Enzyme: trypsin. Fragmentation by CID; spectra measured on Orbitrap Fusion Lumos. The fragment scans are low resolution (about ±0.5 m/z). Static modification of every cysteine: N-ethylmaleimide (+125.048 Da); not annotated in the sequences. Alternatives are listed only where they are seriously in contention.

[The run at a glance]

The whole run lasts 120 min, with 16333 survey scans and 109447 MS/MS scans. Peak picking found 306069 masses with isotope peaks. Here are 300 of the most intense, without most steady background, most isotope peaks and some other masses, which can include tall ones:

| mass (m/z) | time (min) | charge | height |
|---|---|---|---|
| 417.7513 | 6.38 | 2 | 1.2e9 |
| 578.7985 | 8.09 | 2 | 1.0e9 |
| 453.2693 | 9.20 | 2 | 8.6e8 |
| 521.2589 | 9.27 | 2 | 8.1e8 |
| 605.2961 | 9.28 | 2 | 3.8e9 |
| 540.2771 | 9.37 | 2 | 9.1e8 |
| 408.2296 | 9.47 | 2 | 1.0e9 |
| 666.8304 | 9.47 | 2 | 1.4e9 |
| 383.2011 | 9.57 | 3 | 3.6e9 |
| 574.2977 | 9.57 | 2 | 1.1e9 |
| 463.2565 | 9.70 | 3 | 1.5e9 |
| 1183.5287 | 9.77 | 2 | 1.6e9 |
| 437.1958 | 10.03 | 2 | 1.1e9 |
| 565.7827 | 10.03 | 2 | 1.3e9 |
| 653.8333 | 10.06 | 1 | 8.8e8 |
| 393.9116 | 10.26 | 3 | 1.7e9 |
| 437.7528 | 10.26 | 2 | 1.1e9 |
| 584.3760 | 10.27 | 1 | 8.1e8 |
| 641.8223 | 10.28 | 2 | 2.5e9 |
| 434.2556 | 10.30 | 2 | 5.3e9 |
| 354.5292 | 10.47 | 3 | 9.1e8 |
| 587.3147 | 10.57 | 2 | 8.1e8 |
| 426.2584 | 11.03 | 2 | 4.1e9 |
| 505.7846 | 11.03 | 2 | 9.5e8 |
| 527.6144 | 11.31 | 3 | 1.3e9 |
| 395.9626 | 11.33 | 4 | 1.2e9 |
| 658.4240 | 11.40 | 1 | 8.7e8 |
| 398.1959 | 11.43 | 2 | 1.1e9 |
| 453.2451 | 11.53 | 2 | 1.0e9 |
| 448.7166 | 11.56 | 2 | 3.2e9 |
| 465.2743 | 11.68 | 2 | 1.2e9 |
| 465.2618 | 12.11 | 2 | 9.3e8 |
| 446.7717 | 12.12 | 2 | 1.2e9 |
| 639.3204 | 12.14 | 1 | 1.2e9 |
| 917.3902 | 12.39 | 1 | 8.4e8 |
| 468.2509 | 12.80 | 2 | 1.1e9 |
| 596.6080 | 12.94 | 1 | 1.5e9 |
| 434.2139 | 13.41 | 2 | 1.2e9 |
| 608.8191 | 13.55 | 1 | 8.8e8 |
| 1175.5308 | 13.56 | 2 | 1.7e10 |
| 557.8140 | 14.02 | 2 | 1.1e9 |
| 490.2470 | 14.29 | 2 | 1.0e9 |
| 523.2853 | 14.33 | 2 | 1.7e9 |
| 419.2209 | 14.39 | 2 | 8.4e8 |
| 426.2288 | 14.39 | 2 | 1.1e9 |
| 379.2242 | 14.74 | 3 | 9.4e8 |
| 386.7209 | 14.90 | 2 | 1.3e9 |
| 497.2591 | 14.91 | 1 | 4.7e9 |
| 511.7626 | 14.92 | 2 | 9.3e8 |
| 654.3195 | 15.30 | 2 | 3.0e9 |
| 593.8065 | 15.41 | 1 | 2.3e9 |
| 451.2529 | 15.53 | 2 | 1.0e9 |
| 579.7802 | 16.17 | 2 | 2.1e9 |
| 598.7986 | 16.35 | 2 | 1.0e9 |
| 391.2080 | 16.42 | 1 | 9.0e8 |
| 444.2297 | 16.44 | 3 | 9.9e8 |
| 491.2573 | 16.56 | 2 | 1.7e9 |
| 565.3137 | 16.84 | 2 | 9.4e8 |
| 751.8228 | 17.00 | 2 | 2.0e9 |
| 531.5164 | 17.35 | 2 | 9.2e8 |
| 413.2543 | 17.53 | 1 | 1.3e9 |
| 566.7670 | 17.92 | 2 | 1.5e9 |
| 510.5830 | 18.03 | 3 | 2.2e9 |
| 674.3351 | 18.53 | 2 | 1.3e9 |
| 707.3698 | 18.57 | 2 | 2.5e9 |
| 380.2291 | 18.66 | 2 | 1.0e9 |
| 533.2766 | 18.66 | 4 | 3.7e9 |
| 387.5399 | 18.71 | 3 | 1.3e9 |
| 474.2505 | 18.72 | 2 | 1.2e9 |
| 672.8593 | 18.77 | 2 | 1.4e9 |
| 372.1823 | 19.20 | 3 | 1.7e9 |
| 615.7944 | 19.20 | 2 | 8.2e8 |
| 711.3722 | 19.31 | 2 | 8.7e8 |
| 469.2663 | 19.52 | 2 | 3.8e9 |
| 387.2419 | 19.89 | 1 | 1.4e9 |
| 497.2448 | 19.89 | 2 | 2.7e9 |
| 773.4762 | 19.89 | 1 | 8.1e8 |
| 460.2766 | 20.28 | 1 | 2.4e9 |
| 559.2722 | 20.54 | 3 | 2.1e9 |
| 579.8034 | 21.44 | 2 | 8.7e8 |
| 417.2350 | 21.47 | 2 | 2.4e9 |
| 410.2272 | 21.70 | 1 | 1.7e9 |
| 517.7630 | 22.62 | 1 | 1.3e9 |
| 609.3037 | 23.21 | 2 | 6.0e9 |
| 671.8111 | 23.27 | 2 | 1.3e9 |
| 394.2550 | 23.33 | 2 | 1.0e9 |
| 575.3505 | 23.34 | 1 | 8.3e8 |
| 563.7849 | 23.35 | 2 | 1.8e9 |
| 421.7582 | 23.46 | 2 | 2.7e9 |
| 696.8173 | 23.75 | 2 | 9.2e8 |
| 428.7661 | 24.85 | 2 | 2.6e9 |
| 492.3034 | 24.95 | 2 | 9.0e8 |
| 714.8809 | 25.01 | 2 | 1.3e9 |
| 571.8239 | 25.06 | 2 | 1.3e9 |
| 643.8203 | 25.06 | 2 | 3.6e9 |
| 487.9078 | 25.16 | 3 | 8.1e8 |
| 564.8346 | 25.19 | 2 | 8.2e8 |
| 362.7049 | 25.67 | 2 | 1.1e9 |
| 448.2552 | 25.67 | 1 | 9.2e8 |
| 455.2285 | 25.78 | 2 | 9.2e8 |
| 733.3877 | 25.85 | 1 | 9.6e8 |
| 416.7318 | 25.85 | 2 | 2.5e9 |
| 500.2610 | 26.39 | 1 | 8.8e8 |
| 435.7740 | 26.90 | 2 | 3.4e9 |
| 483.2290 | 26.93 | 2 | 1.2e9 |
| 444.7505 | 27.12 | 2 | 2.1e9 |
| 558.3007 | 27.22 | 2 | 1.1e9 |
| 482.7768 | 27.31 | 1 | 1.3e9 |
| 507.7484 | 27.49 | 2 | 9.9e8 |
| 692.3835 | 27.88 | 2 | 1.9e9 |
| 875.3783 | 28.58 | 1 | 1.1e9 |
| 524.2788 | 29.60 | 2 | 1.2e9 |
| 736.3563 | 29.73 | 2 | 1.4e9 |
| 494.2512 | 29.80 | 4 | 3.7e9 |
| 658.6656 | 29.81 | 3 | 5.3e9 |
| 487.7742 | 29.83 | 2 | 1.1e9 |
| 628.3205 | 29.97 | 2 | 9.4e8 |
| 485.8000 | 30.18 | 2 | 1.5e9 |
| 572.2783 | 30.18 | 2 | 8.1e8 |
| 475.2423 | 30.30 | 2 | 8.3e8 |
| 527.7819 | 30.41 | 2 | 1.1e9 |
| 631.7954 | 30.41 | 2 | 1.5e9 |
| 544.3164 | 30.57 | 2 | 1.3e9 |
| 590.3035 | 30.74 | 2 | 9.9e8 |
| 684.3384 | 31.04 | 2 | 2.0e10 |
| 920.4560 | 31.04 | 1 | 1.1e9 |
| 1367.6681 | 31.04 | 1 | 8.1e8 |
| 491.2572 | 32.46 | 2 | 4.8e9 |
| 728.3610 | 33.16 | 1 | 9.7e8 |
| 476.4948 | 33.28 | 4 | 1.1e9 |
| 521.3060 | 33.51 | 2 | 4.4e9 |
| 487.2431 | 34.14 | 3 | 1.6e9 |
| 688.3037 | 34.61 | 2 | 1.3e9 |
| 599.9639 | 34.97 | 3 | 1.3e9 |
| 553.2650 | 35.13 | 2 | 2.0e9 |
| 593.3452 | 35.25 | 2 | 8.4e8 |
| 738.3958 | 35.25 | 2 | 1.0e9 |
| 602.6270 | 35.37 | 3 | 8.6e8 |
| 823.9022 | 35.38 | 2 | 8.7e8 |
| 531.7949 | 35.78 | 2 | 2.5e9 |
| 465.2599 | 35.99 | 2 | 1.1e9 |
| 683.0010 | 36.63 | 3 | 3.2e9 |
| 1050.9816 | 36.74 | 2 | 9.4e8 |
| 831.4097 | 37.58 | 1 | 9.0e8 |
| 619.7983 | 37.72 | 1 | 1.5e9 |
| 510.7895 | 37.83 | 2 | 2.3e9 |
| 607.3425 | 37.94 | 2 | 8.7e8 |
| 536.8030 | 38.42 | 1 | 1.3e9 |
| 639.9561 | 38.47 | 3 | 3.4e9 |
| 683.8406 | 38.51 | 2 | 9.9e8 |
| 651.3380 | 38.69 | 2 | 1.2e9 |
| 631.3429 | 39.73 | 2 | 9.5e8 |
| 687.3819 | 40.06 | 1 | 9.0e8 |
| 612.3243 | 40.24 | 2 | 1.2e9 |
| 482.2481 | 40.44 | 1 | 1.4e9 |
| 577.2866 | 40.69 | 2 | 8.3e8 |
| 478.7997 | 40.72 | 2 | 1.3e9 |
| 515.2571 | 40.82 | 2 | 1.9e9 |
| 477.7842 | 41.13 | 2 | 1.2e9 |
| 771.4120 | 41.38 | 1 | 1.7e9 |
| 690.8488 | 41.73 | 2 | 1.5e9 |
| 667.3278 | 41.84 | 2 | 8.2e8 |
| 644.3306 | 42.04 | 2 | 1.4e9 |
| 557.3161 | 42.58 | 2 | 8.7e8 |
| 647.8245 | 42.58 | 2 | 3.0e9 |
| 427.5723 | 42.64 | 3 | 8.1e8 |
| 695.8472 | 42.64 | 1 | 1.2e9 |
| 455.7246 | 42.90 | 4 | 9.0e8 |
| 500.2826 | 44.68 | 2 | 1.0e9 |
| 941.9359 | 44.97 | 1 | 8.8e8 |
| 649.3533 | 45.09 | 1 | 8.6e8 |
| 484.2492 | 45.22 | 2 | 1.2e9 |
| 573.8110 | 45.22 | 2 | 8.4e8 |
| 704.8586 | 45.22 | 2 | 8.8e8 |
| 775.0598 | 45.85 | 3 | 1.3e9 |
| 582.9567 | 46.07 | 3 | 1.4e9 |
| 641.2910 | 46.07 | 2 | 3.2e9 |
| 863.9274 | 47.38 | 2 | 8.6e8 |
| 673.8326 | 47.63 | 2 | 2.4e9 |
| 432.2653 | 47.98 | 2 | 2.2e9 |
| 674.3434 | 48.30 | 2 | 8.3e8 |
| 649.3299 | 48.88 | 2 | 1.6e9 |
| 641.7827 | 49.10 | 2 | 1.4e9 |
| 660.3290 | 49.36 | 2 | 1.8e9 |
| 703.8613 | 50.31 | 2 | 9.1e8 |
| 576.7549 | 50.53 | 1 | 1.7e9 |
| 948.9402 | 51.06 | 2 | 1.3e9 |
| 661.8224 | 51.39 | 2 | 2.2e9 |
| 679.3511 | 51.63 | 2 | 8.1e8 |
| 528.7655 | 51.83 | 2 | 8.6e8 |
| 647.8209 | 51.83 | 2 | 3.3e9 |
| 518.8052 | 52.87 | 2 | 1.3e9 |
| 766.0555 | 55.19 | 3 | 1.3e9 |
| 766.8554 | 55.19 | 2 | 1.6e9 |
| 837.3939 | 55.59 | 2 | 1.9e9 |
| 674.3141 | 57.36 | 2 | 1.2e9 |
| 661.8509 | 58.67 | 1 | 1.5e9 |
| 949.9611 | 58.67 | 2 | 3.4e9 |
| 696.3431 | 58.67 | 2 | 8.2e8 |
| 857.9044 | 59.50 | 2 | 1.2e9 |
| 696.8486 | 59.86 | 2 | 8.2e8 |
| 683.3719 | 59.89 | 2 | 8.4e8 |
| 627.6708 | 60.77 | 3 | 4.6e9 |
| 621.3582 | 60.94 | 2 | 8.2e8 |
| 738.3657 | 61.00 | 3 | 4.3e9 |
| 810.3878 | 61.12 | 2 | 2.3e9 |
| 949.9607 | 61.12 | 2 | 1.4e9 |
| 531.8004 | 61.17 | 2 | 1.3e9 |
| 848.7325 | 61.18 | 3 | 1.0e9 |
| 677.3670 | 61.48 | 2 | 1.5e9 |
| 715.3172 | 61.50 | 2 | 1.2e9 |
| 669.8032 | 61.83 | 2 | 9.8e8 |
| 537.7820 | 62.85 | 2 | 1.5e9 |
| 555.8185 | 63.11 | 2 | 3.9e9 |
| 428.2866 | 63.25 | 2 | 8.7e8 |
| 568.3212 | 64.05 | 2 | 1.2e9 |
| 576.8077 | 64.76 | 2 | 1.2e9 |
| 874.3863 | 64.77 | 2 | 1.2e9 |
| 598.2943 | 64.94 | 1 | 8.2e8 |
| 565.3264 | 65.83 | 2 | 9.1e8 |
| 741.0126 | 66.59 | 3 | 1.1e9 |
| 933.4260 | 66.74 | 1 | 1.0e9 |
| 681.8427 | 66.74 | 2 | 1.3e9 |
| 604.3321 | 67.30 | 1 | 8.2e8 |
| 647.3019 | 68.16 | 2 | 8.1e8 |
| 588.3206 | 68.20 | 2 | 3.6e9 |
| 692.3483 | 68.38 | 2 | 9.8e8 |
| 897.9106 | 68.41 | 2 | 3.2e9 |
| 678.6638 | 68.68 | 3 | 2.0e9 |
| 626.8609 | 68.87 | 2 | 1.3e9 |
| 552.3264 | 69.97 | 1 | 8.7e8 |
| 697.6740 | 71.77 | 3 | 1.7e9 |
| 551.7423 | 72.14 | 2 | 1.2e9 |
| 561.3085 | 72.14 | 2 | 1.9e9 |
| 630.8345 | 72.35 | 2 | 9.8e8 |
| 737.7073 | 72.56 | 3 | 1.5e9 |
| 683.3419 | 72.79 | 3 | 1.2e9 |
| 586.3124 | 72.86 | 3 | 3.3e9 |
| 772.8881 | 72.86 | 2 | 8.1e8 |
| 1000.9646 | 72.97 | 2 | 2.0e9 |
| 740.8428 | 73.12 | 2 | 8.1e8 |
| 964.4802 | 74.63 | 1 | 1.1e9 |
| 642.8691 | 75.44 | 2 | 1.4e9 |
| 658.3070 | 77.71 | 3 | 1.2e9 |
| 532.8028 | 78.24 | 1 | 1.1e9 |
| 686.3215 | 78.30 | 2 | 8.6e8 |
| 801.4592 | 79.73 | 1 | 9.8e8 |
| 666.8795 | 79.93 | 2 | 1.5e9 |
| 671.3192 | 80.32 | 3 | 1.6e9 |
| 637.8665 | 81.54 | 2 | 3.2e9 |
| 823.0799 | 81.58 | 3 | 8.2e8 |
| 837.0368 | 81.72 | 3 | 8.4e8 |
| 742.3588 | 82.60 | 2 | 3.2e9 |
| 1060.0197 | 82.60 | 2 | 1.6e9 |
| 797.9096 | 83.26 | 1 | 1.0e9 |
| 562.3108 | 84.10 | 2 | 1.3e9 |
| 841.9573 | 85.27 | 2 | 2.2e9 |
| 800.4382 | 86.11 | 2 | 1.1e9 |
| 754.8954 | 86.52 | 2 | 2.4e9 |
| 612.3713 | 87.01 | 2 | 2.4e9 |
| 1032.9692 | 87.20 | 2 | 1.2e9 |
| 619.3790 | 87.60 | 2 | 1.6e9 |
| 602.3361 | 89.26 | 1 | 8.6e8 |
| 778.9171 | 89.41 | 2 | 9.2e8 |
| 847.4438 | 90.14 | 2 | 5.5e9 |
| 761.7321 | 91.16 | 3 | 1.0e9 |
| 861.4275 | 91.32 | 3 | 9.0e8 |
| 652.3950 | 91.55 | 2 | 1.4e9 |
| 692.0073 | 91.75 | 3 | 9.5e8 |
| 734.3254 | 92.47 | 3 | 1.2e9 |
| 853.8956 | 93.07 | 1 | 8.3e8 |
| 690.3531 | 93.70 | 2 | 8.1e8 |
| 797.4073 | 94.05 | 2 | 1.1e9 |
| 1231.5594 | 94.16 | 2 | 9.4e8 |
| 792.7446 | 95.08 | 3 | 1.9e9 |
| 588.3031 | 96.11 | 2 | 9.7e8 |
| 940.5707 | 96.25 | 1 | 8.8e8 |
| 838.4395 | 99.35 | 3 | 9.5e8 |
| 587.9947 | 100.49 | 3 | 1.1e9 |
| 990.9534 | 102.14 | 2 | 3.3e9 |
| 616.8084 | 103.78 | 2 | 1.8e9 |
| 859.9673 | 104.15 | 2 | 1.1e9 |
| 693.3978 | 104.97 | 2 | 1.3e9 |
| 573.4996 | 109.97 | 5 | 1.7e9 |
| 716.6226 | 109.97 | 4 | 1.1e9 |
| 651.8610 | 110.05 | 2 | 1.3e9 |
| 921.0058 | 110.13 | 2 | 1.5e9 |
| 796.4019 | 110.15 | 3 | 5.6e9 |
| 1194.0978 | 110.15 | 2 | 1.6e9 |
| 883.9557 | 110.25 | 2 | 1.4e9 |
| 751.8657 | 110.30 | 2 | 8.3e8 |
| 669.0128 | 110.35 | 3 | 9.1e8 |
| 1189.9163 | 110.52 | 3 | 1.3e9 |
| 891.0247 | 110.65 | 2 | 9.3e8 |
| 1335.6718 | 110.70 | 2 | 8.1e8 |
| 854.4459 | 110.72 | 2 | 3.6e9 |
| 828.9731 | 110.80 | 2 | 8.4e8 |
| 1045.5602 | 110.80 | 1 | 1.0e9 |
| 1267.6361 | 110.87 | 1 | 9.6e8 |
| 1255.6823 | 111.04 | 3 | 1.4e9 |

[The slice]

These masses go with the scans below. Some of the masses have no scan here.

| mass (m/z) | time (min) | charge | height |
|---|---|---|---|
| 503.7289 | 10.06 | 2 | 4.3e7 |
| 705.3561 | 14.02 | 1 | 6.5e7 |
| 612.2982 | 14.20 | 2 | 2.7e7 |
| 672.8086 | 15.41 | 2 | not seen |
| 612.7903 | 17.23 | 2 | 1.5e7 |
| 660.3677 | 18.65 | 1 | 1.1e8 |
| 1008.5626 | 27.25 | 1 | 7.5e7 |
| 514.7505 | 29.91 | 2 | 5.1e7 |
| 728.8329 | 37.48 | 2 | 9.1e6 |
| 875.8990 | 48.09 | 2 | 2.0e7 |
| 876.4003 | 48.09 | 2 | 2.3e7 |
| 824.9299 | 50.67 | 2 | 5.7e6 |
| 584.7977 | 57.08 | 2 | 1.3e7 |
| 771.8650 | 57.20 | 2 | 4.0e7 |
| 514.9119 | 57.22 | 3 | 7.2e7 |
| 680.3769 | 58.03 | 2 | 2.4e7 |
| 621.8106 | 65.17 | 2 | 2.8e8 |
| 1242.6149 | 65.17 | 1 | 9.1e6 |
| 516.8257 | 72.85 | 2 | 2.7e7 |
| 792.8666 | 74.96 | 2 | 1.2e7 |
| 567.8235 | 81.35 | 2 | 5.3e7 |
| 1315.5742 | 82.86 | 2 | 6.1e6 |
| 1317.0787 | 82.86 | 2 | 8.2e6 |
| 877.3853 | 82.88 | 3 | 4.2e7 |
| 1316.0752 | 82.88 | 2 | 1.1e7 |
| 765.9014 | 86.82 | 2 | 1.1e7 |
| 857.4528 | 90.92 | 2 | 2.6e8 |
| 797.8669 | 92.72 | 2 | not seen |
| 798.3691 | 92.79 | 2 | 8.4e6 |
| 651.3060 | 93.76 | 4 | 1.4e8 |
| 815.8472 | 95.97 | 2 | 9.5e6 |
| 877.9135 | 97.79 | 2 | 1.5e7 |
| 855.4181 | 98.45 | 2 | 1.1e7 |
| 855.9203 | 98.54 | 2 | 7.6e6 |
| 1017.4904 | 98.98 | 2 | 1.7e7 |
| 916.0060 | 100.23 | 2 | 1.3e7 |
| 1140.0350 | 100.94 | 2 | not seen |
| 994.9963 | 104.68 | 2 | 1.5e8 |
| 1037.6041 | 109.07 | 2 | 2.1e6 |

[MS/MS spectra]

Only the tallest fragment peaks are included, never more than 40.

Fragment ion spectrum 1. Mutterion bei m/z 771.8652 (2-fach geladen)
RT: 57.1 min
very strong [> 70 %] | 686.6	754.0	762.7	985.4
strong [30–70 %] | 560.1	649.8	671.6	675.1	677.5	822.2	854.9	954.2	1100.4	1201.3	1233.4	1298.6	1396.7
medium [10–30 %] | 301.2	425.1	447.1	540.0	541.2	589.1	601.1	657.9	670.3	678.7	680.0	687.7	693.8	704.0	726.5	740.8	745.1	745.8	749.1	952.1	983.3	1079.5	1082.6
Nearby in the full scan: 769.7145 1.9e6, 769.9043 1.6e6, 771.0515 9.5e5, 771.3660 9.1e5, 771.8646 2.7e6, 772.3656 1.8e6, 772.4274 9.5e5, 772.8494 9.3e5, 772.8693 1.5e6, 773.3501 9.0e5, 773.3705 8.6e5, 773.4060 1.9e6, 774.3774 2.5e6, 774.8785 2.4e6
Match: GLGNTDYFDLHYK (99%)
Assigned peaks: y3 447.1, y4 560.1, y5 675.1, y6 822.2, y7 985.4, y8 1100.4, y9 1201.3, y9(2+) 601.1, y11(2+) 686.6, b9 983.3, b11 1233.4, b12 1396.7, b5-18 425.1, b6-18 540.0, b6-17 541.2, prec-18(2+) 762.7

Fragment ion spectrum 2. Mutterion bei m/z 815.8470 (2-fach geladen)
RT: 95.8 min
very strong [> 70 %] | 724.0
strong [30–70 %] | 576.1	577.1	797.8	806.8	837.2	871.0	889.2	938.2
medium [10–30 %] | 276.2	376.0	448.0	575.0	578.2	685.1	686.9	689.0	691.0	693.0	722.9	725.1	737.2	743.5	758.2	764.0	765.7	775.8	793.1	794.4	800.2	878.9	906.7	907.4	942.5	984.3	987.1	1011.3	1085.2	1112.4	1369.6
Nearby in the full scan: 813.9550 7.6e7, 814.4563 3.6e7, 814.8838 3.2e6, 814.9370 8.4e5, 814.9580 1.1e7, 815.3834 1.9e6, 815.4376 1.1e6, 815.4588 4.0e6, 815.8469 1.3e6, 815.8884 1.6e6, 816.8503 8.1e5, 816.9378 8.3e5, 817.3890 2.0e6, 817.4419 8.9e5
Match: MGCEFTIFEGDTR (99%)
Assigned peaks: y2 276.2, y4 448.0, y5 577.1, y6 724.0, y7 837.2, y8 938.2, y9 1085.2, b5 693.0, b7-18 889.2, prec-18(2+) 806.8, y5 M+1 578.2, y6 M+1 725.1

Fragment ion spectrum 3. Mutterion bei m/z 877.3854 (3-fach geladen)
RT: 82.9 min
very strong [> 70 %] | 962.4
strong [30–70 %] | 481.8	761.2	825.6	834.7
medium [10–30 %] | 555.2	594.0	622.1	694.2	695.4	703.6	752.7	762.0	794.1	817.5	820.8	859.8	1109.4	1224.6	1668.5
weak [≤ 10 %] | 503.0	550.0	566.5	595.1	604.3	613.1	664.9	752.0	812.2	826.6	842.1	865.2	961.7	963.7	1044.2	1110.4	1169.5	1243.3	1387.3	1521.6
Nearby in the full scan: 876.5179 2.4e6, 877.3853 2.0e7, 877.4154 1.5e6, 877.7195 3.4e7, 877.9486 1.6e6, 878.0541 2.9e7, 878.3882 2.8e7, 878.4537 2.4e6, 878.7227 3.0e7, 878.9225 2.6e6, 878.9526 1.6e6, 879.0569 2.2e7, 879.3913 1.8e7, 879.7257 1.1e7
Match: YEGTNHNLDAQYDFPAEDDIFR (90%)
Assigned peaks: y4 550.0, y7 865.2, y8 962.4, y8(2+) 481.8, y9 1109.4, y9(2+) 555.2, y10 1224.6, y11 1387.3, y11(2+) 694.2, y20(2+) 1169.5, b9 1044.2, b11 1243.3, b11(2+) 622.1, b12(2+) 703.6, b13 1521.6, b14 1668.5, b14(2+) 834.7, y14-18(2+) 842.1, b13-18(2+) 752.0, b14-18(2+) 825.6, b11-18(2+) or y10(2+) 613.1, b13(2+) or y19(3+) 761.2, y6 or y13(2+) 794.1, y9 M+1 1110.4

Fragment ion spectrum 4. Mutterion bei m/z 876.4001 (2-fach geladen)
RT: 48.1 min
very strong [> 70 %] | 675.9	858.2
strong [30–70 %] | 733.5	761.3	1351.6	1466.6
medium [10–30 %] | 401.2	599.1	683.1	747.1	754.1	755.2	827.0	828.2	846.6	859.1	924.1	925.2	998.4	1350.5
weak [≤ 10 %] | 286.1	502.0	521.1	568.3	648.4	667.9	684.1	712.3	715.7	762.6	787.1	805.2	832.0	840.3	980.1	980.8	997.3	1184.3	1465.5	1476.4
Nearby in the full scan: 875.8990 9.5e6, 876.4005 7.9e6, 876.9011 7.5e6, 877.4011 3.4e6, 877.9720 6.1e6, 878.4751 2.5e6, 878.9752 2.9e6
Match: VWDPNSQGIADYEEK with an M+1 precursor (80%); or VWDPN[Deamidated]SQGIADYEEK (5%)
The 1 Da shift has two readings: isotope or deamidation.
Assigned peaks (first sequence): y4 568.3, y5 683.1, y6 754.1, y8 924.1, y12 1350.5, y12(2+) 675.9, y13 1465.5, y13(2+) 733.5, b2 286.1, b3 401.2, b7 827.0, b9 997.3, b9-17 980.1

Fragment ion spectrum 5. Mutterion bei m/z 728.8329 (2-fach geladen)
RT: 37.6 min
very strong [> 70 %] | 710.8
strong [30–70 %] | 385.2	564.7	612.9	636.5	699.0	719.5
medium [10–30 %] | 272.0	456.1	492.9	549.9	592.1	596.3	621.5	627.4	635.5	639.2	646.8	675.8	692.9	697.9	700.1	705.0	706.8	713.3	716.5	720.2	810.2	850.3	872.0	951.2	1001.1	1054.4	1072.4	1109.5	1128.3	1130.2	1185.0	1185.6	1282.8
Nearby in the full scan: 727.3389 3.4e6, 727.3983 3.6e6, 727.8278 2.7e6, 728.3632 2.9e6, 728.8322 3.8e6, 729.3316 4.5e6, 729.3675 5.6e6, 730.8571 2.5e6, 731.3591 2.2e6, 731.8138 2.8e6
Match: YYEEGDESVLPR (99%)
Assigned peaks: y2 272.0, y3 385.2, y10 1130.2, b3 456.1, b9 1072.4, b10 1185.6, b9-18 1054.4, prec-18(2+) 719.5

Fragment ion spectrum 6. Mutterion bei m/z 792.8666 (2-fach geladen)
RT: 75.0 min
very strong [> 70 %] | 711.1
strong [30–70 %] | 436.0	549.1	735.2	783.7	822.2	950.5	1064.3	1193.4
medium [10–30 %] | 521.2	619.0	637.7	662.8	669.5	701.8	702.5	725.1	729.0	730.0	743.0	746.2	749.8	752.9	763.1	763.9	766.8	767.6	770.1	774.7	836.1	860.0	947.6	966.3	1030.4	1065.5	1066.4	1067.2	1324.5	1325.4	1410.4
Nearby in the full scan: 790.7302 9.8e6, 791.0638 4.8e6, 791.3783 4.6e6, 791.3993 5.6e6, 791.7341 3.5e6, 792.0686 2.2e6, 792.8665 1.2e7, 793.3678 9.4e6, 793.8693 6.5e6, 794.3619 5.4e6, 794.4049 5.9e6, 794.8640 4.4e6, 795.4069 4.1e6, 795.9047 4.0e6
Match: YPMENQSWINFR (99%)
Assigned peaks: y3 436.0, y4 549.1, y5 735.2, y6 822.2, y7 950.5, y8 1064.3, y9 1193.4, y10 1324.5, y10(2+) 662.8, y11(2+) 711.1, b4 521.2, b6 763.1, b11 1410.4, b6-17 746.2, prec-18(2+) 783.7, y10 M+1 1325.4

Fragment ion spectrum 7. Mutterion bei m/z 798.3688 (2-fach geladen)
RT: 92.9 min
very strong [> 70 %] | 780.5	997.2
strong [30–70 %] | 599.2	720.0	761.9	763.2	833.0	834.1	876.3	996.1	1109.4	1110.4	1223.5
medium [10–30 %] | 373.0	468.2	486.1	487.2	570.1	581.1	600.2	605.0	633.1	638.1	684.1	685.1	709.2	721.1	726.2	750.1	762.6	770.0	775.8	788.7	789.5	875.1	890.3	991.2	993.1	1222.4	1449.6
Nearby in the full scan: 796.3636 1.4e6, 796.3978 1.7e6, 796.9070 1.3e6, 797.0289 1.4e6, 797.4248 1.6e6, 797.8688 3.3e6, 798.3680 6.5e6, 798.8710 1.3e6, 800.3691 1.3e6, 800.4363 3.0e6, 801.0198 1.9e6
Match: GSDIILYIDDDCK with an M+1 precursor (99%)
Assigned peaks: y4 605.0, y5 720.0, y6 833.0, y7 996.1, y8 1109.4, y9 1222.4, b4 373.0, b5 486.1, b6 599.2, b7 761.9, b8 875.1, b6-18 581.1, prec-18(2+) 788.7, prec-17(2+) 789.5, y5 M+1 721.1

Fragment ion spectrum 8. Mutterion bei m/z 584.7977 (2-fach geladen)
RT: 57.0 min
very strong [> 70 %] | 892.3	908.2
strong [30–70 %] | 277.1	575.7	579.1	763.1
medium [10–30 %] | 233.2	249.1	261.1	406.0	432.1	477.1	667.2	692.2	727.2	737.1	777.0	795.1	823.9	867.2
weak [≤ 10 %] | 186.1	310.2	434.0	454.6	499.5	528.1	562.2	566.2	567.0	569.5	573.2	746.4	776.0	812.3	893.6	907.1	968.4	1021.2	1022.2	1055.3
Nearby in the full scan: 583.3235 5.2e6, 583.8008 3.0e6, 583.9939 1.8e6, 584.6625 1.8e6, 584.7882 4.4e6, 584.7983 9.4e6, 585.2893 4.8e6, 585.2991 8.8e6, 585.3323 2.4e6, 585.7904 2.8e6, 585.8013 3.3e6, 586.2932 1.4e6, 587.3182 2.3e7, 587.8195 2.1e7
Match: FEEAIFGVEK (99%)
Assigned peaks: y4 432.1, y5 579.1, y6 692.2, y7 763.1, y8 892.3, y9 1021.2, b2 277.1, b3 406.0, b4 477.1, b6 737.1, b9 1022.2, y7-17 746.4, b7-18 776.0, a2 249.1, y5-17 or a5 562.2, prec-18(2+) 575.7

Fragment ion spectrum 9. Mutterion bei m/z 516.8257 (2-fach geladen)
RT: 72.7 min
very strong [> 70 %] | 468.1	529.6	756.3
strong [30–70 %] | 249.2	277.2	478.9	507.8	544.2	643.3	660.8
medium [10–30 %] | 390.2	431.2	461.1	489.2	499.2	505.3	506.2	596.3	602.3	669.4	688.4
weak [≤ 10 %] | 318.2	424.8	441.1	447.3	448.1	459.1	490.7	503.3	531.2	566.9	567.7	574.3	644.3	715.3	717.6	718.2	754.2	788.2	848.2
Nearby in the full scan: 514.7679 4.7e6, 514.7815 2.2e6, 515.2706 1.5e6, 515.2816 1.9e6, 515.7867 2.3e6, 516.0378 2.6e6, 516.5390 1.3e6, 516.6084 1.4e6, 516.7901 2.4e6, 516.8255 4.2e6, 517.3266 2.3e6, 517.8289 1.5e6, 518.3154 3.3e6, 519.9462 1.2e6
Match: YLLVLINGK (99%)
Assigned peaks: y3 318.2, y4 431.2, y5 544.2, y6 643.3, y7 756.3, b2 277.2, b3 390.2, b4 489.2, b5 602.3, b6 715.3, a2 249.2, a4 461.1, a5 574.3, prec-18(2+) 507.8, y6 M+1 644.3

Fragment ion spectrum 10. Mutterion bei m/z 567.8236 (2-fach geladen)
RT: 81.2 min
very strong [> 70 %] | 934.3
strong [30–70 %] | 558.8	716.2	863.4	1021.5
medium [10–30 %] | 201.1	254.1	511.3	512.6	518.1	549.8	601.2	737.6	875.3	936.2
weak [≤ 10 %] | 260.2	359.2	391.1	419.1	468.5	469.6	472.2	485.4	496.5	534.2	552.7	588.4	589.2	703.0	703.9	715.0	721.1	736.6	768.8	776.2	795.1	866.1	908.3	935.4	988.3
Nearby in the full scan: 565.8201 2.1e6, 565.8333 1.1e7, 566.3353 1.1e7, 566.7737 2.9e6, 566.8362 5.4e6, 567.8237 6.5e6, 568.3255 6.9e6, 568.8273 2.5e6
Match: ISAFDELVLK (99%)
Assigned peaks: y2 260.2, y3 359.2, y4 472.2, y5 601.2, y6 716.2, y7 863.4, y8 934.3, y9 1021.5, y9(2+) 511.3, b2 201.1, b4 419.1, b5 534.2, b7 776.2, b8 875.3, b9 988.3, b3-18 254.1, a4 391.1, prec-18(2+) 558.8, y8 M+1 935.4

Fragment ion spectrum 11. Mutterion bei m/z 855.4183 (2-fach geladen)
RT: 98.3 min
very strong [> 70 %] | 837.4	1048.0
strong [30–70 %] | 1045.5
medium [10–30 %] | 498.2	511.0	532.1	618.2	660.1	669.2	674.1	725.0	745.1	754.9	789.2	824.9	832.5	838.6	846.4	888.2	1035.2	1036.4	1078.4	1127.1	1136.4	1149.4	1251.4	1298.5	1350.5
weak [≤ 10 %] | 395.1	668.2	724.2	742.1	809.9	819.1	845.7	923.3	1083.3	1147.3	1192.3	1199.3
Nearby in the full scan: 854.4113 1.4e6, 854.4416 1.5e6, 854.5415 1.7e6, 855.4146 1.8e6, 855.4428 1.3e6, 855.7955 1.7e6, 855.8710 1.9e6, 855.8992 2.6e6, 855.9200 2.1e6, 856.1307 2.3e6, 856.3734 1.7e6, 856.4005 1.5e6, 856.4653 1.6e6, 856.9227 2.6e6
Match: LFVVDTFCGANAATR (99%)
Assigned peaks: y5 532.1, y7 660.1, y8 888.2, y9 1035.2, y10 1136.4, y11 1251.4, y12 1350.5, prec-18(2+) 846.4

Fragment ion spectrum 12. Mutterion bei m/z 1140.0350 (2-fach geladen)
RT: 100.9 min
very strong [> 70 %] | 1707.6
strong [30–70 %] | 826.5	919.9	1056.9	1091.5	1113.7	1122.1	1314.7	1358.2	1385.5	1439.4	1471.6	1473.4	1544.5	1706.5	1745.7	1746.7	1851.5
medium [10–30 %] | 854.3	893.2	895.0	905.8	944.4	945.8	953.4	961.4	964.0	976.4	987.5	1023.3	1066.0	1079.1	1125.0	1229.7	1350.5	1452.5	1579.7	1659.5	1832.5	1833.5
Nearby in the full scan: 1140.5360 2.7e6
Match: no reliable match

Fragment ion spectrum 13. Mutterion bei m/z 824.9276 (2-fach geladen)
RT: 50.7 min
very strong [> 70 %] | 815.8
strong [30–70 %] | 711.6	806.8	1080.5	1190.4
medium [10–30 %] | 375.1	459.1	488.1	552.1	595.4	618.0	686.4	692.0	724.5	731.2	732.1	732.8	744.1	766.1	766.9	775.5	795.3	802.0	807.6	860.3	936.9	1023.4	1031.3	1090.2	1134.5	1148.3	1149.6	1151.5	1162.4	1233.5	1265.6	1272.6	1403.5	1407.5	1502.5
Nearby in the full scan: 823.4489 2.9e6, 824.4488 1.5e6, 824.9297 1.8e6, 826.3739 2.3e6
Match: QIAANAGYEGSVIIDK (99%)
Assigned peaks: y3 375.1, y4 488.1, y7 731.2, y8 860.3, y9 1023.4, y10 1080.5, y11 1151.5, y12 1265.6, y14 1407.5, b15 1502.5, y11-17 1134.5, b6-17 552.1, prec-18(2+) 815.8

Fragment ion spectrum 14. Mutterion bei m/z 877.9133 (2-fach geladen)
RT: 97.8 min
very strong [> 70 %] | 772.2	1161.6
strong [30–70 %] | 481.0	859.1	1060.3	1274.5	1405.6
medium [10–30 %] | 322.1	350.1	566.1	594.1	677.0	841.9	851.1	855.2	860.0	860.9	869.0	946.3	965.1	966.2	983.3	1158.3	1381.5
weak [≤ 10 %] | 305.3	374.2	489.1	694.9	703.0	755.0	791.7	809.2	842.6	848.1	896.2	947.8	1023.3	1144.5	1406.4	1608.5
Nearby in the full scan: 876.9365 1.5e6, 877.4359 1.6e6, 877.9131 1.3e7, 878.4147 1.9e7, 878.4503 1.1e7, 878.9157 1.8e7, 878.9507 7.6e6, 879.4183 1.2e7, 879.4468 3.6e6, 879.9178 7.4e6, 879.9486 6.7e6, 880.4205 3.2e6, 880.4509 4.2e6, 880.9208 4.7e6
Match: WYMITNSSPWDNLK (99%)
Assigned peaks: y3 374.2, y4 489.1, y6 772.2, y7 859.1, y8 946.3, y9 1060.3, y10 1161.6, y11 1274.5, y12 1405.6, b2 350.1, b3 481.0, b4 594.1, b6 809.2, b7 896.2, b8 983.3, b11 1381.5, b13 1608.5, b5-18 677.0, b8-17 966.2, a2 322.1, a4 566.1, prec-18(2+) 869.0, y7 M+1 860.0, y12 M+1 1406.4

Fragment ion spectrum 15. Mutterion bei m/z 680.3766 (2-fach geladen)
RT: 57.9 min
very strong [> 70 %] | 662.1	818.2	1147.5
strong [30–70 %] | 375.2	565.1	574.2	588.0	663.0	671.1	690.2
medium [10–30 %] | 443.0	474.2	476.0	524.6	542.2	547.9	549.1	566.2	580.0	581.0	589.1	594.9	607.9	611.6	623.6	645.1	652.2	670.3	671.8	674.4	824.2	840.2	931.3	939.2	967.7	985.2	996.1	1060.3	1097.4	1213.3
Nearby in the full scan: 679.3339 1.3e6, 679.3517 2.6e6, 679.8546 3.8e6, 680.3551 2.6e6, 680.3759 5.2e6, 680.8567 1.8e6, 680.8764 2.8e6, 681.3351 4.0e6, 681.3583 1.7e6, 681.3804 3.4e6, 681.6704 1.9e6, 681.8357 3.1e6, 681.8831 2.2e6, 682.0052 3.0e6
Match: LVSELQTDVSLR (99%)
Assigned peaks: y3 375.2, y4 474.2, y6 690.2, y7 818.2, y8 931.3, y9 1060.3, y10 1147.5, y10(2+) 574.2, b5 542.2, b6 670.3, b6-18 652.2, prec-18(2+) 671.1

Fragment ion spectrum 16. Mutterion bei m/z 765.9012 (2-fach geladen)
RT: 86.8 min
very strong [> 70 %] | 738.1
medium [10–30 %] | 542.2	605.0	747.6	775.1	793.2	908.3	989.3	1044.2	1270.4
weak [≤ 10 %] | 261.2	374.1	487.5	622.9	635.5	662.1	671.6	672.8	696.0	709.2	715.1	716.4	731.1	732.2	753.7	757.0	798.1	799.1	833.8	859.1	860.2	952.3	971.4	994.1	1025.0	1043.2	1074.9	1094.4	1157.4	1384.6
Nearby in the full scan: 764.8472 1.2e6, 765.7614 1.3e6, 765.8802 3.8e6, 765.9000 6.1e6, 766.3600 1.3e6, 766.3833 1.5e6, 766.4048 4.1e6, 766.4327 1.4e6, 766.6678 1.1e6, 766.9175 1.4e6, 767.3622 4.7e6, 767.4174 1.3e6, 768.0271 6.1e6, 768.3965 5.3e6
Match: TSFTWGIPVPSNPK (95%)
Assigned peaks: y5 542.2, y7 738.1, y9 908.3, y10 1094.4, y12(2+) 671.6, y13(2+) 715.1, b7 793.2, b9 989.3, b13 1384.6, b5-18 605.0, b6-18 662.1, b7-18 775.1, b9-18 971.4, b12-17 1270.4

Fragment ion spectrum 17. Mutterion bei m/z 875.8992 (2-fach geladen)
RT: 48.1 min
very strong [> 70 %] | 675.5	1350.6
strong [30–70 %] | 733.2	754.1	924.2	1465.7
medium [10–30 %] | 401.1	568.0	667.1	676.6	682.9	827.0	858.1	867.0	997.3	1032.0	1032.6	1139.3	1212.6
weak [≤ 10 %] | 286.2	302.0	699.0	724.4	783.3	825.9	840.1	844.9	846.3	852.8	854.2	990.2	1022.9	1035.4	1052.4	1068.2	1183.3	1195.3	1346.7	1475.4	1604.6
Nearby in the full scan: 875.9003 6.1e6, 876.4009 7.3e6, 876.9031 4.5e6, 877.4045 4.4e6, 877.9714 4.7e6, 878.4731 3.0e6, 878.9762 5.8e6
Match: VWDPNSQGIADYEEK (99%)
Assigned peaks: y4 568.0, y5 682.9, y6 754.1, y8 924.2, y9 1052.4, y10 1139.3, y12 1350.6, y12(2+) 675.5, y13 1465.7, y13(2+) 733.2, b2 286.2, b3 401.1, b6 699.0, b9 997.3, b10 1068.2, b11 1183.3, b13 1475.4, b14 1604.6, y9-17 1035.4, y13-18(2+) 724.4, prec-18(2+) 867.0

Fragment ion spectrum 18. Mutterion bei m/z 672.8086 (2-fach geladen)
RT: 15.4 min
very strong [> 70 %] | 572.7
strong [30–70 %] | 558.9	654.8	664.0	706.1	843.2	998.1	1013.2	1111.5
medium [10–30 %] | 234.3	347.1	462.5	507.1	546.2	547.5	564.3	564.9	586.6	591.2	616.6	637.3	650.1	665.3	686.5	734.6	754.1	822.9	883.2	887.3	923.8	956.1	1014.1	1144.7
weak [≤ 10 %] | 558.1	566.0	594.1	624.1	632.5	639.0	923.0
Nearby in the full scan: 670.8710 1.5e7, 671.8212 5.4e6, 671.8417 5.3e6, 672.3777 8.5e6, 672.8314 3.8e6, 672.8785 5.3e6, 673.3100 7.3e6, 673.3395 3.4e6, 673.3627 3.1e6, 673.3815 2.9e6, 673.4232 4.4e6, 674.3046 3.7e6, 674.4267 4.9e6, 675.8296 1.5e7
Match: AEMGLHDEDISK (99%)
Assigned peaks: y3 347.1, y5 591.2, y6 706.1, y7 843.2, y8 956.1, y9 1013.2, y9(2+) 507.1, y10(2+) 572.7, y11(2+) 637.3, b6 639.0, b7 754.1, b8 883.2, b9 998.1, b10 1111.5, prec-18(2+) 664.0, y9 M+1 1014.1

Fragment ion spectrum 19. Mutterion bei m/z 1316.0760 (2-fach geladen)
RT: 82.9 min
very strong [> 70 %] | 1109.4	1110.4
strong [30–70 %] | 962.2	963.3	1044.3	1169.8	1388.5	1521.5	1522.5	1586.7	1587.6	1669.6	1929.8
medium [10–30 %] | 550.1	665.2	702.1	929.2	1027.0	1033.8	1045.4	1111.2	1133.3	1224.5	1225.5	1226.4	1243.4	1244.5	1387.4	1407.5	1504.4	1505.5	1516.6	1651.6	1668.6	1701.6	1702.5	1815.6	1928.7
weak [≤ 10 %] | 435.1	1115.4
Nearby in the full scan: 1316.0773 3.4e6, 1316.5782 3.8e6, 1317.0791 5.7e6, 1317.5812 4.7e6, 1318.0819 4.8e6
Compared with scan 3, the neutral mass is about 1.00 Da heavier. Recurring here: scan 3's b9, y4, y8, y9, y10, y11 and y20(2+).
Match: YEGTNHNLDAQ[Deamidated]YDFPAEDDIFR (65%); or YEGTNHNLDAQYDFPAEDDIFR with an M+1 precursor (25%)
The 1 Da shift has two readings: isotope or deamidation.
Assigned peaks (first sequence): y3 435.1, y4 550.1, y5 665.2, y8 962.2, y9 1109.4, y10 1224.5, y11 1387.4, y12 1516.6, y13 1587.6, y14 1702.5, y15 1815.6, y16 1929.8, y17(2+) 1033.8, y20(2+) 1169.8, b6 702.1, b8 929.2, b9 1044.3, b10 1115.4, b11 1244.5, b12 1407.5, b13 1522.5, b14 1669.6, y21-18(2+) 1225.5, b13-18 1504.4, b14-18 1651.6, y8 M+1 963.3, b9 M+1 1045.4, b13-18 M+1 1505.5

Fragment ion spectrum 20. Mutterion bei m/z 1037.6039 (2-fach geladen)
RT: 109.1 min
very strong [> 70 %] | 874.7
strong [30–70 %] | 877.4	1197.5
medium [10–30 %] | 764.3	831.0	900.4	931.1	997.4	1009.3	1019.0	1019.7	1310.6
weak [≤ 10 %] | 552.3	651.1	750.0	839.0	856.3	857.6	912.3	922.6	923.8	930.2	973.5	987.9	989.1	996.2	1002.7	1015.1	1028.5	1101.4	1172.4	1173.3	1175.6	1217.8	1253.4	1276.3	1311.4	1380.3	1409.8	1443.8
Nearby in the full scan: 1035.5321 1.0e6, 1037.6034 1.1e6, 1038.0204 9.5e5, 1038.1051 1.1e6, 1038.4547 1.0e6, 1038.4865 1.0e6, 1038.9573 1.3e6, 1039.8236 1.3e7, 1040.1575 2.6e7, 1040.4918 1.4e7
Match: VIIPELVLPNQQVASVQAR (90%)
Assigned peaks: y11 1197.5, y12 1310.6, y13 1409.8, y16(2+) 874.7, y18(2+) 987.9, b5 552.3, b7 764.3, b8 877.4, b13 1443.8, prec-18(2+) 1028.5

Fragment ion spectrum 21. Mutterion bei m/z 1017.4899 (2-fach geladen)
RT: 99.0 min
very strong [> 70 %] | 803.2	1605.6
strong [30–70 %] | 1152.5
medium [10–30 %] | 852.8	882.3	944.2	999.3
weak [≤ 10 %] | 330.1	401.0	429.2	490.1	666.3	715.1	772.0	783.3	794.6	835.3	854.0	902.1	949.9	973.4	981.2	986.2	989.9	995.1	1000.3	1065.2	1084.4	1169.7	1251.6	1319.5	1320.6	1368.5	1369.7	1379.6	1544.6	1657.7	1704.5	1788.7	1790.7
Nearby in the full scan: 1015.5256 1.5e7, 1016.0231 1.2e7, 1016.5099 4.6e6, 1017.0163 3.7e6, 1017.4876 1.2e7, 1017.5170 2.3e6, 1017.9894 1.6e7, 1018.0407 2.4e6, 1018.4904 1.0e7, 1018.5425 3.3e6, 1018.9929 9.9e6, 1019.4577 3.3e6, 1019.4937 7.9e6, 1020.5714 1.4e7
Match: VMVVPEQVSDDDMVLMAR (99%)
Assigned peaks: y4 490.1, y7 835.3, y9 1065.2, y10 1152.5, y11 1251.6, y12 1379.6, y14 1605.6, y14(2+) 803.2, y15 1704.5, y15(2+) 852.8, b3 330.1, b4 429.2, b7 783.3, b8 882.3, b10 1084.4, b14 1544.6, b15 1657.7, b16 1788.7, a4 401.0

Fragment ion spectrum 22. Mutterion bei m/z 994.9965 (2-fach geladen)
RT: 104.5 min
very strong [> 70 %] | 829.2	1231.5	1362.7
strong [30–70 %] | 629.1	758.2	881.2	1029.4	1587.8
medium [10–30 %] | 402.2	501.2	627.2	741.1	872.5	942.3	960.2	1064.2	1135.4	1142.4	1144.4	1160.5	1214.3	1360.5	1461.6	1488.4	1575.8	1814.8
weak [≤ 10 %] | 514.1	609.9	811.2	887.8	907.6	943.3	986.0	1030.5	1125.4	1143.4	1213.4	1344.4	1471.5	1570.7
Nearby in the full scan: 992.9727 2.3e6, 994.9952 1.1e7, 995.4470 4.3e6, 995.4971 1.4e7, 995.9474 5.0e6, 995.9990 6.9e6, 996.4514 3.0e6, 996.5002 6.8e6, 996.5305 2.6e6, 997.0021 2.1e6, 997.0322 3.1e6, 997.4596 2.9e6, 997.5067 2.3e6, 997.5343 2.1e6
Match: INWNVMSDSLAEQVNIR (99%)
Assigned peaks: y3 402.2, y4 501.2, y5 629.1, y7 829.2, y8 942.3, y9 1029.4, y10 1144.4, y11 1231.5, y12 1362.7, y13 1461.6, y14 1575.8, y15(2+) 881.2, b5 627.2, b8 960.2, b10 1160.5, b12 1360.5, b13 1488.4, b14 1587.8, b16 1814.8, y7-18 811.2, y12-18 1344.4, y15-18(2+) 872.5, b6-17 741.1, b10-18 1142.4, b13-17 1471.5, b14-17 1570.7, b6 or y6 758.2, b11-18 or y11-18 1213.4, b11-17 or y11-17 1214.3, prec-18(2+) 986.0, y9 M+1 1030.5

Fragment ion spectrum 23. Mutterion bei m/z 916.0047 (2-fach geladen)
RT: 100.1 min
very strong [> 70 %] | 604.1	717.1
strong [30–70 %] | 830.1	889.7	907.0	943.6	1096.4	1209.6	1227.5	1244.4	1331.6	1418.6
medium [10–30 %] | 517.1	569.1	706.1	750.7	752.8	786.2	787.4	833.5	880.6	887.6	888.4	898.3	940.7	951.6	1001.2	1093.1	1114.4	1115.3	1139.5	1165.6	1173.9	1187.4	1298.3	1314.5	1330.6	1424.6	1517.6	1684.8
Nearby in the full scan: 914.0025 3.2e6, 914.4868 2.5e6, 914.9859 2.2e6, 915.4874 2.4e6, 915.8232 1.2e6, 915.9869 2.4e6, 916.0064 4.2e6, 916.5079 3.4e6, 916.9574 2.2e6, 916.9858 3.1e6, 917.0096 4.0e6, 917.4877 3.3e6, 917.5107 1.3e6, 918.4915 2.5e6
Match: ITVVSSGDELILSQIEK (99%)
Assigned peaks: y4 517.1, y5 604.1, y6 717.1, y7 830.1, y8 943.6, y10 1187.4, y11 1244.4, y12 1331.6, y13 1418.6, y14 1517.6, b10 1001.2, b11 1114.4, b12 1227.5, b13 1314.5, b16 1684.8, b6-18 569.1, b11-18 1096.4, b12-18 1209.6, b14-18 1424.6, prec-18(2+) 907.0, b11 M+1 1115.3

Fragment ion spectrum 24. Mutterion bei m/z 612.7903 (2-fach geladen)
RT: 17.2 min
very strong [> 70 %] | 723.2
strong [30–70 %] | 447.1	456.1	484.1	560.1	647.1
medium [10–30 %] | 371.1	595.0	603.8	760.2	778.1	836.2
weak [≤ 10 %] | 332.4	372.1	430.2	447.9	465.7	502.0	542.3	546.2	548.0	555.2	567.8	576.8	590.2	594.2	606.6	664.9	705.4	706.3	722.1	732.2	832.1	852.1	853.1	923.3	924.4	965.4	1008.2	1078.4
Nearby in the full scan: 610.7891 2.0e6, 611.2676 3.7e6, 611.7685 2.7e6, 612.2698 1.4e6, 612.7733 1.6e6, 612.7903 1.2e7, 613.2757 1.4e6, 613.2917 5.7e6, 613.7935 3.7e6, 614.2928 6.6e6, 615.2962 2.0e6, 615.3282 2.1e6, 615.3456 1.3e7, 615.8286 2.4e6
Match: ESGDIYIN[Deamidated]GQK (90%); or ESGDIYINGQ[Deamidated]K (5%)
Too few site-determining ions to place the modification firmly.
Assigned peaks (first sequence): y4 447.1, y5 560.1, y6 723.2, y7 836.2, y9 1008.2, y10(2+) 548.0, b5 502.0, b7 778.1, b4-18 371.1, b5-18 484.1, b6-18 647.1, b7-18 760.2, prec-18(2+) 603.8, b4-18 M+1 372.1, y4 M+1 447.9

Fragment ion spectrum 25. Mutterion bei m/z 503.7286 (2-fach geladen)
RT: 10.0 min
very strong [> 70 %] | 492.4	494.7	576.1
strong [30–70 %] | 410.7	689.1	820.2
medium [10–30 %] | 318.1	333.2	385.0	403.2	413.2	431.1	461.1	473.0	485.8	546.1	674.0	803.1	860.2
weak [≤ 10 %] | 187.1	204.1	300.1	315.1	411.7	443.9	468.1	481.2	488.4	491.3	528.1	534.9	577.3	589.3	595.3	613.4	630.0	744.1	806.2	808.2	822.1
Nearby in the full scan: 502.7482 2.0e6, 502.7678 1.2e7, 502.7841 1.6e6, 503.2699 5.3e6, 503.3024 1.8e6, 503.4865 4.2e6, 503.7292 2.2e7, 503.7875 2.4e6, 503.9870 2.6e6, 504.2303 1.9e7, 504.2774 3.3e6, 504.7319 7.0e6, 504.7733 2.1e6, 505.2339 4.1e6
Match: ADMLDQEGK (99%)
Assigned peaks: y2 204.1, y3 333.2, y4 461.1, y5 576.1, y6 689.1, y7 820.2, y7(2+) 410.7, y8(2+) 468.1, b3 318.1, b4 431.1, b5 546.1, b6 674.0, b7 803.1, b8 860.2, y3-18 315.1, b3-18 300.1, b4-18 413.2, b5-18 528.1, a4 403.2, b2 or y2-17 187.1, prec-18(2+) 494.7, y5 M+1 577.3

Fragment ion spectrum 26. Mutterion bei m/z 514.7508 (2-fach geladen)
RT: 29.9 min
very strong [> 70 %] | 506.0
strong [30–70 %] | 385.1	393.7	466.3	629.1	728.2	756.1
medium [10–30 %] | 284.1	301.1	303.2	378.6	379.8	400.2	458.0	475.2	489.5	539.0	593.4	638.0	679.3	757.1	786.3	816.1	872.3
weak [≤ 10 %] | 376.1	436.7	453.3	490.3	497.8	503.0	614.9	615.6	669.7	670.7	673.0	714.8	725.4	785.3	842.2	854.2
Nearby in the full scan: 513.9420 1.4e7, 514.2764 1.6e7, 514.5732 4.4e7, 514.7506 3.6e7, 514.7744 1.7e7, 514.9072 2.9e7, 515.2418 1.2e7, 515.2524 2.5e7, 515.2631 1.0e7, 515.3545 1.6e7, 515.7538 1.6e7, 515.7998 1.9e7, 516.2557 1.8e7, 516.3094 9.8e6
Match: WNVYYGAR (99%)
Assigned peaks: y3 303.2, y4 466.3, y5 629.1, y6 728.2, b2 301.1, b3 400.2, b7 854.2, b2-17 284.1, prec-18(2+) 506.0

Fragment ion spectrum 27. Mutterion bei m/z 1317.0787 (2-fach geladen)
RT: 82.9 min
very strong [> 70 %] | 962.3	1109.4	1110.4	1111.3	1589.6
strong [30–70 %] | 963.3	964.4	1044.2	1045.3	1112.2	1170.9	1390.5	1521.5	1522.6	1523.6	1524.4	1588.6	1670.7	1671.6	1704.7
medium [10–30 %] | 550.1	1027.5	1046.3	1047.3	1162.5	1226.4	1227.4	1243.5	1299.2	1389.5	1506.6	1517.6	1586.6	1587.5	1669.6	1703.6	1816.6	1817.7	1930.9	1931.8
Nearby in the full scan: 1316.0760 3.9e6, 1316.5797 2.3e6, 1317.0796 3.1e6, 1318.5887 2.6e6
Match: YEGTNHNLDAQYDFPAEDDIFR with an M+3 precursor (55%)
Assigned peaks: y4 550.1, y8 962.3, y9 1109.4, y13 1586.6, b9 1044.2, b11 1243.5, b13 1521.5, b11-17 1226.4, b12-17 1389.5, y8 M+1 963.3

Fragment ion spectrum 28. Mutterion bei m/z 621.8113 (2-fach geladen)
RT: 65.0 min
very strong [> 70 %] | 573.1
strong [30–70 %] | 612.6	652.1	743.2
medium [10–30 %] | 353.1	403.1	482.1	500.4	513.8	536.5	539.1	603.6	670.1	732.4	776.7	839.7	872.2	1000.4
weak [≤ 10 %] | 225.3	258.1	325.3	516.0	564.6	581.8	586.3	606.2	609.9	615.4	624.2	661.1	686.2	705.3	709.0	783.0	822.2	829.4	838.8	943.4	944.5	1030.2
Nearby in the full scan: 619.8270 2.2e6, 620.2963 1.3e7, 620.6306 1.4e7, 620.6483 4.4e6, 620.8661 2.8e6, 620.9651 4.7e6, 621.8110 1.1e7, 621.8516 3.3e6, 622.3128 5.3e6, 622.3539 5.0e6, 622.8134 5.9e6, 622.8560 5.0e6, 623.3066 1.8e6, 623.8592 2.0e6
Match: ELGAEGIGLCR (99%)
Assigned peaks: y2 403.1, y3 516.0, y4 573.1, y5 686.2, y6 743.2, y7 872.2, y8 943.4, y9 1000.4, b7 670.1, b4-18 353.1, b5-18 482.1, b6-18 539.1, b7-18 652.1, b8-18 709.0, b9-18 822.2, prec-18(2+) 612.6

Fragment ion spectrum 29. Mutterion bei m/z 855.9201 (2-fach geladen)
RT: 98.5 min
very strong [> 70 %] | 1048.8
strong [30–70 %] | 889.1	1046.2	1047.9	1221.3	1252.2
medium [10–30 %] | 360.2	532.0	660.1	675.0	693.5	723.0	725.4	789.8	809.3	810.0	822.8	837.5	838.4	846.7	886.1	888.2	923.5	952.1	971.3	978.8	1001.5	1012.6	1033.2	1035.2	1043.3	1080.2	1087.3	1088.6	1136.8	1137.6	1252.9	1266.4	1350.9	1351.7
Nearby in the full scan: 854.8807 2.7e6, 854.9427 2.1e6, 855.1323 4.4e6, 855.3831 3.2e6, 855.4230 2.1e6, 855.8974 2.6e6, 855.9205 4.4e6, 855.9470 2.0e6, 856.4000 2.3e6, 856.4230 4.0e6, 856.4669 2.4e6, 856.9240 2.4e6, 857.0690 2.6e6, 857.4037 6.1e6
Match: LFVVDTFCGANAATR with an M+1 precursor (99%)
Assigned peaks: y5 532.0, y7 660.1, y8 888.2, y9 1035.2, y13(2+) 725.4, b3 360.2, b6 675.0

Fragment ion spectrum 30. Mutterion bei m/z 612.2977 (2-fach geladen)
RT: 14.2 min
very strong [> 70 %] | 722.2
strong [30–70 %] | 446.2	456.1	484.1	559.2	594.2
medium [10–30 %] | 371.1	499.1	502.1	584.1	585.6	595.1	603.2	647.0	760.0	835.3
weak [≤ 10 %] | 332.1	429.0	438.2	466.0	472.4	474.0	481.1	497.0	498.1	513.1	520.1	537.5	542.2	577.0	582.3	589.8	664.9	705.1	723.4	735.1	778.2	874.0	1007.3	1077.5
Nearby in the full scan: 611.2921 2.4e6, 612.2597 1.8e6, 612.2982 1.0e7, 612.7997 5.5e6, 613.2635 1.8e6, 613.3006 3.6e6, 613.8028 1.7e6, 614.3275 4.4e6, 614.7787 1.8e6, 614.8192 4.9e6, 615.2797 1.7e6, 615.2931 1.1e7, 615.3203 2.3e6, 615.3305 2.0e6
Match: ESGDIYINGQK (99%)
Assigned peaks: y3 332.1, y4 446.2, y5 559.2, y6 722.2, y7 835.3, y9 1007.3, b5 502.1, b7 778.2, y4-17 429.0, y5-17 542.2, b4-18 371.1, b5-18 484.1, b6-18 647.0, prec-18(2+) 603.2, y6 M+1 723.4

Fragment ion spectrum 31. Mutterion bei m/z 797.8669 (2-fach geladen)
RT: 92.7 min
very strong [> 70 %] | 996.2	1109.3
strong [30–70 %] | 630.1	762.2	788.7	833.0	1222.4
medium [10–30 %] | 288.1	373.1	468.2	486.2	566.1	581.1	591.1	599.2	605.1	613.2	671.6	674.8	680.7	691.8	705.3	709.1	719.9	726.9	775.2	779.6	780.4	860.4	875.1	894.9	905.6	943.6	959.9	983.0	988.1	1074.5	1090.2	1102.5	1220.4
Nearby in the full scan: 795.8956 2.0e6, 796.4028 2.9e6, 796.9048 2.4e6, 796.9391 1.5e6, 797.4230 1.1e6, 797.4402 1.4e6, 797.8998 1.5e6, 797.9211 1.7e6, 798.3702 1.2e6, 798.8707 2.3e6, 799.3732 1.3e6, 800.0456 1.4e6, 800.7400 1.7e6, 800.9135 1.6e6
Match: GSDIILYIDDDCK (99%)
Assigned peaks: y4 605.1, y5 719.9, y6 833.0, y7 996.2, y8 1109.3, y9 1222.4, b4 373.1, b5 486.2, b6 599.2, b7 762.2, b11 1220.4, b5-18 468.2, b6-18 581.1, prec-18(2+) 788.7

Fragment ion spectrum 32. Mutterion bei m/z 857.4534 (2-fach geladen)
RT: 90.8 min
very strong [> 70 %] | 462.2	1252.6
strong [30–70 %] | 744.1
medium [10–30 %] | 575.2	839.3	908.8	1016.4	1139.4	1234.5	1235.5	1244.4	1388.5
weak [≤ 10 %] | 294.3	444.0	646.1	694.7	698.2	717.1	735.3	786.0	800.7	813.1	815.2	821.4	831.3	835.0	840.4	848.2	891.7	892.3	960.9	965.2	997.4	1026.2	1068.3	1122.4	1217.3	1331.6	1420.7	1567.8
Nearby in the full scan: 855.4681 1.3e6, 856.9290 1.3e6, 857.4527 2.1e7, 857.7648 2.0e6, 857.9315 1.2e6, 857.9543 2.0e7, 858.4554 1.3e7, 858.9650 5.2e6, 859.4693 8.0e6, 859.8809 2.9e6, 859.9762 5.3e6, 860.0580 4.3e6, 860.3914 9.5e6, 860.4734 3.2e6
Match: LLVGSCGQNAALPAFK (99%)
Assigned peaks: y4 462.2, y5 575.2, y6 646.1, y7 717.1, y8 831.3, y10 1016.4, y11 1244.4, y13 1388.5, y13(2+) 694.7, y14(2+) 744.1, b6 698.2, b9 997.4, b10 1068.3, b11 1139.4, b12 1252.6, b14 1420.7, b15 1567.8, y4-18 444.0, y14-18(2+) 735.3, b11-17 1122.4, b12-18 1234.5

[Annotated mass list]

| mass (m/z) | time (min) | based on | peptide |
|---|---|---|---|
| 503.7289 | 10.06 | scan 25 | ADMLDQEGK |
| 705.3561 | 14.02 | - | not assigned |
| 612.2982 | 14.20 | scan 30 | ESGDIYINGQK |
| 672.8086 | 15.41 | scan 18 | AEMGLHDEDISK |
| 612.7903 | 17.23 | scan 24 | ESGDIYIN[Deamidated]GQK (site uncertain) |
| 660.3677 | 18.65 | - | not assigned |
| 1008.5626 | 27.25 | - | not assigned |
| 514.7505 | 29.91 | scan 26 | WNVYYGAR |
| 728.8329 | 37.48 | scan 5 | YYEEGDESVLPR |
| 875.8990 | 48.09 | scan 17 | VWDPNSQGIADYEEK |
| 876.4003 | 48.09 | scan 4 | VWDPNSQGIADYEEK with an M+1 precursor (uncertain) |
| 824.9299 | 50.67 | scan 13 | QIAANAGYEGSVIIDK |
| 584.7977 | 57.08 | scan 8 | FEEAIFGVEK |
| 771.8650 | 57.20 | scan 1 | GLGNTDYFDLHYK |
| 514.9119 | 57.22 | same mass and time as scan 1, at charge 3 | GLGNTDYFDLHYK |
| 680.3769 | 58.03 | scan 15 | LVSELQTDVSLR |
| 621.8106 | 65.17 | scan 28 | ELGAEGIGLCR |
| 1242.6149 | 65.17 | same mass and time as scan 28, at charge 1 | ELGAEGIGLCR |
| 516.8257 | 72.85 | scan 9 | YLLVLINGK |
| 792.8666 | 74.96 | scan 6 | YPMENQSWINFR |
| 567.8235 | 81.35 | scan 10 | ISAFDELVLK |
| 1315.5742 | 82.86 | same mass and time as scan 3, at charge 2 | YEGTNHNLDAQYDFPAEDDIFR |
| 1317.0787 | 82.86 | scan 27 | YEGTNHNLDAQYDFPAEDDIFR with an M+3 precursor (uncertain) |
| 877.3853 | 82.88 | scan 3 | YEGTNHNLDAQYDFPAEDDIFR |
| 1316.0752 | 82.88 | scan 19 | YEGTNHNLDAQ[Deamidated]YDFPAEDDIFR (uncertain) |
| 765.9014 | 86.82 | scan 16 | TSFTWGIPVPSNPK |
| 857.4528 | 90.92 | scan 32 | LLVGSCGQNAALPAFK |
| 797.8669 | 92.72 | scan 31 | GSDIILYIDDDCK |
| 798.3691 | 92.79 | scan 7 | GSDIILYIDDDCK with an M+1 precursor |
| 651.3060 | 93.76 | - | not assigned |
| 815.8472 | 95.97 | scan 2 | MGCEFTIFEGDTR |
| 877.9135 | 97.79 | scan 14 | WYMITNSSPWDNLK |
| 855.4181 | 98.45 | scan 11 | LFVVDTFCGANAATR |
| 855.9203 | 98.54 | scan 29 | LFVVDTFCGANAATR with an M+1 precursor |
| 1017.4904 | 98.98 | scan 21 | VMVVPEQVSDDDMVLMAR |
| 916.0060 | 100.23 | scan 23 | ITVVSSGDELILSQIEK |
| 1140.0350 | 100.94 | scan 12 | not assigned |
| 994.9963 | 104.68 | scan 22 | INWNVMSDSLAEQVNIR |
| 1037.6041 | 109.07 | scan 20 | VIIPELVLPNQQVASVQAR |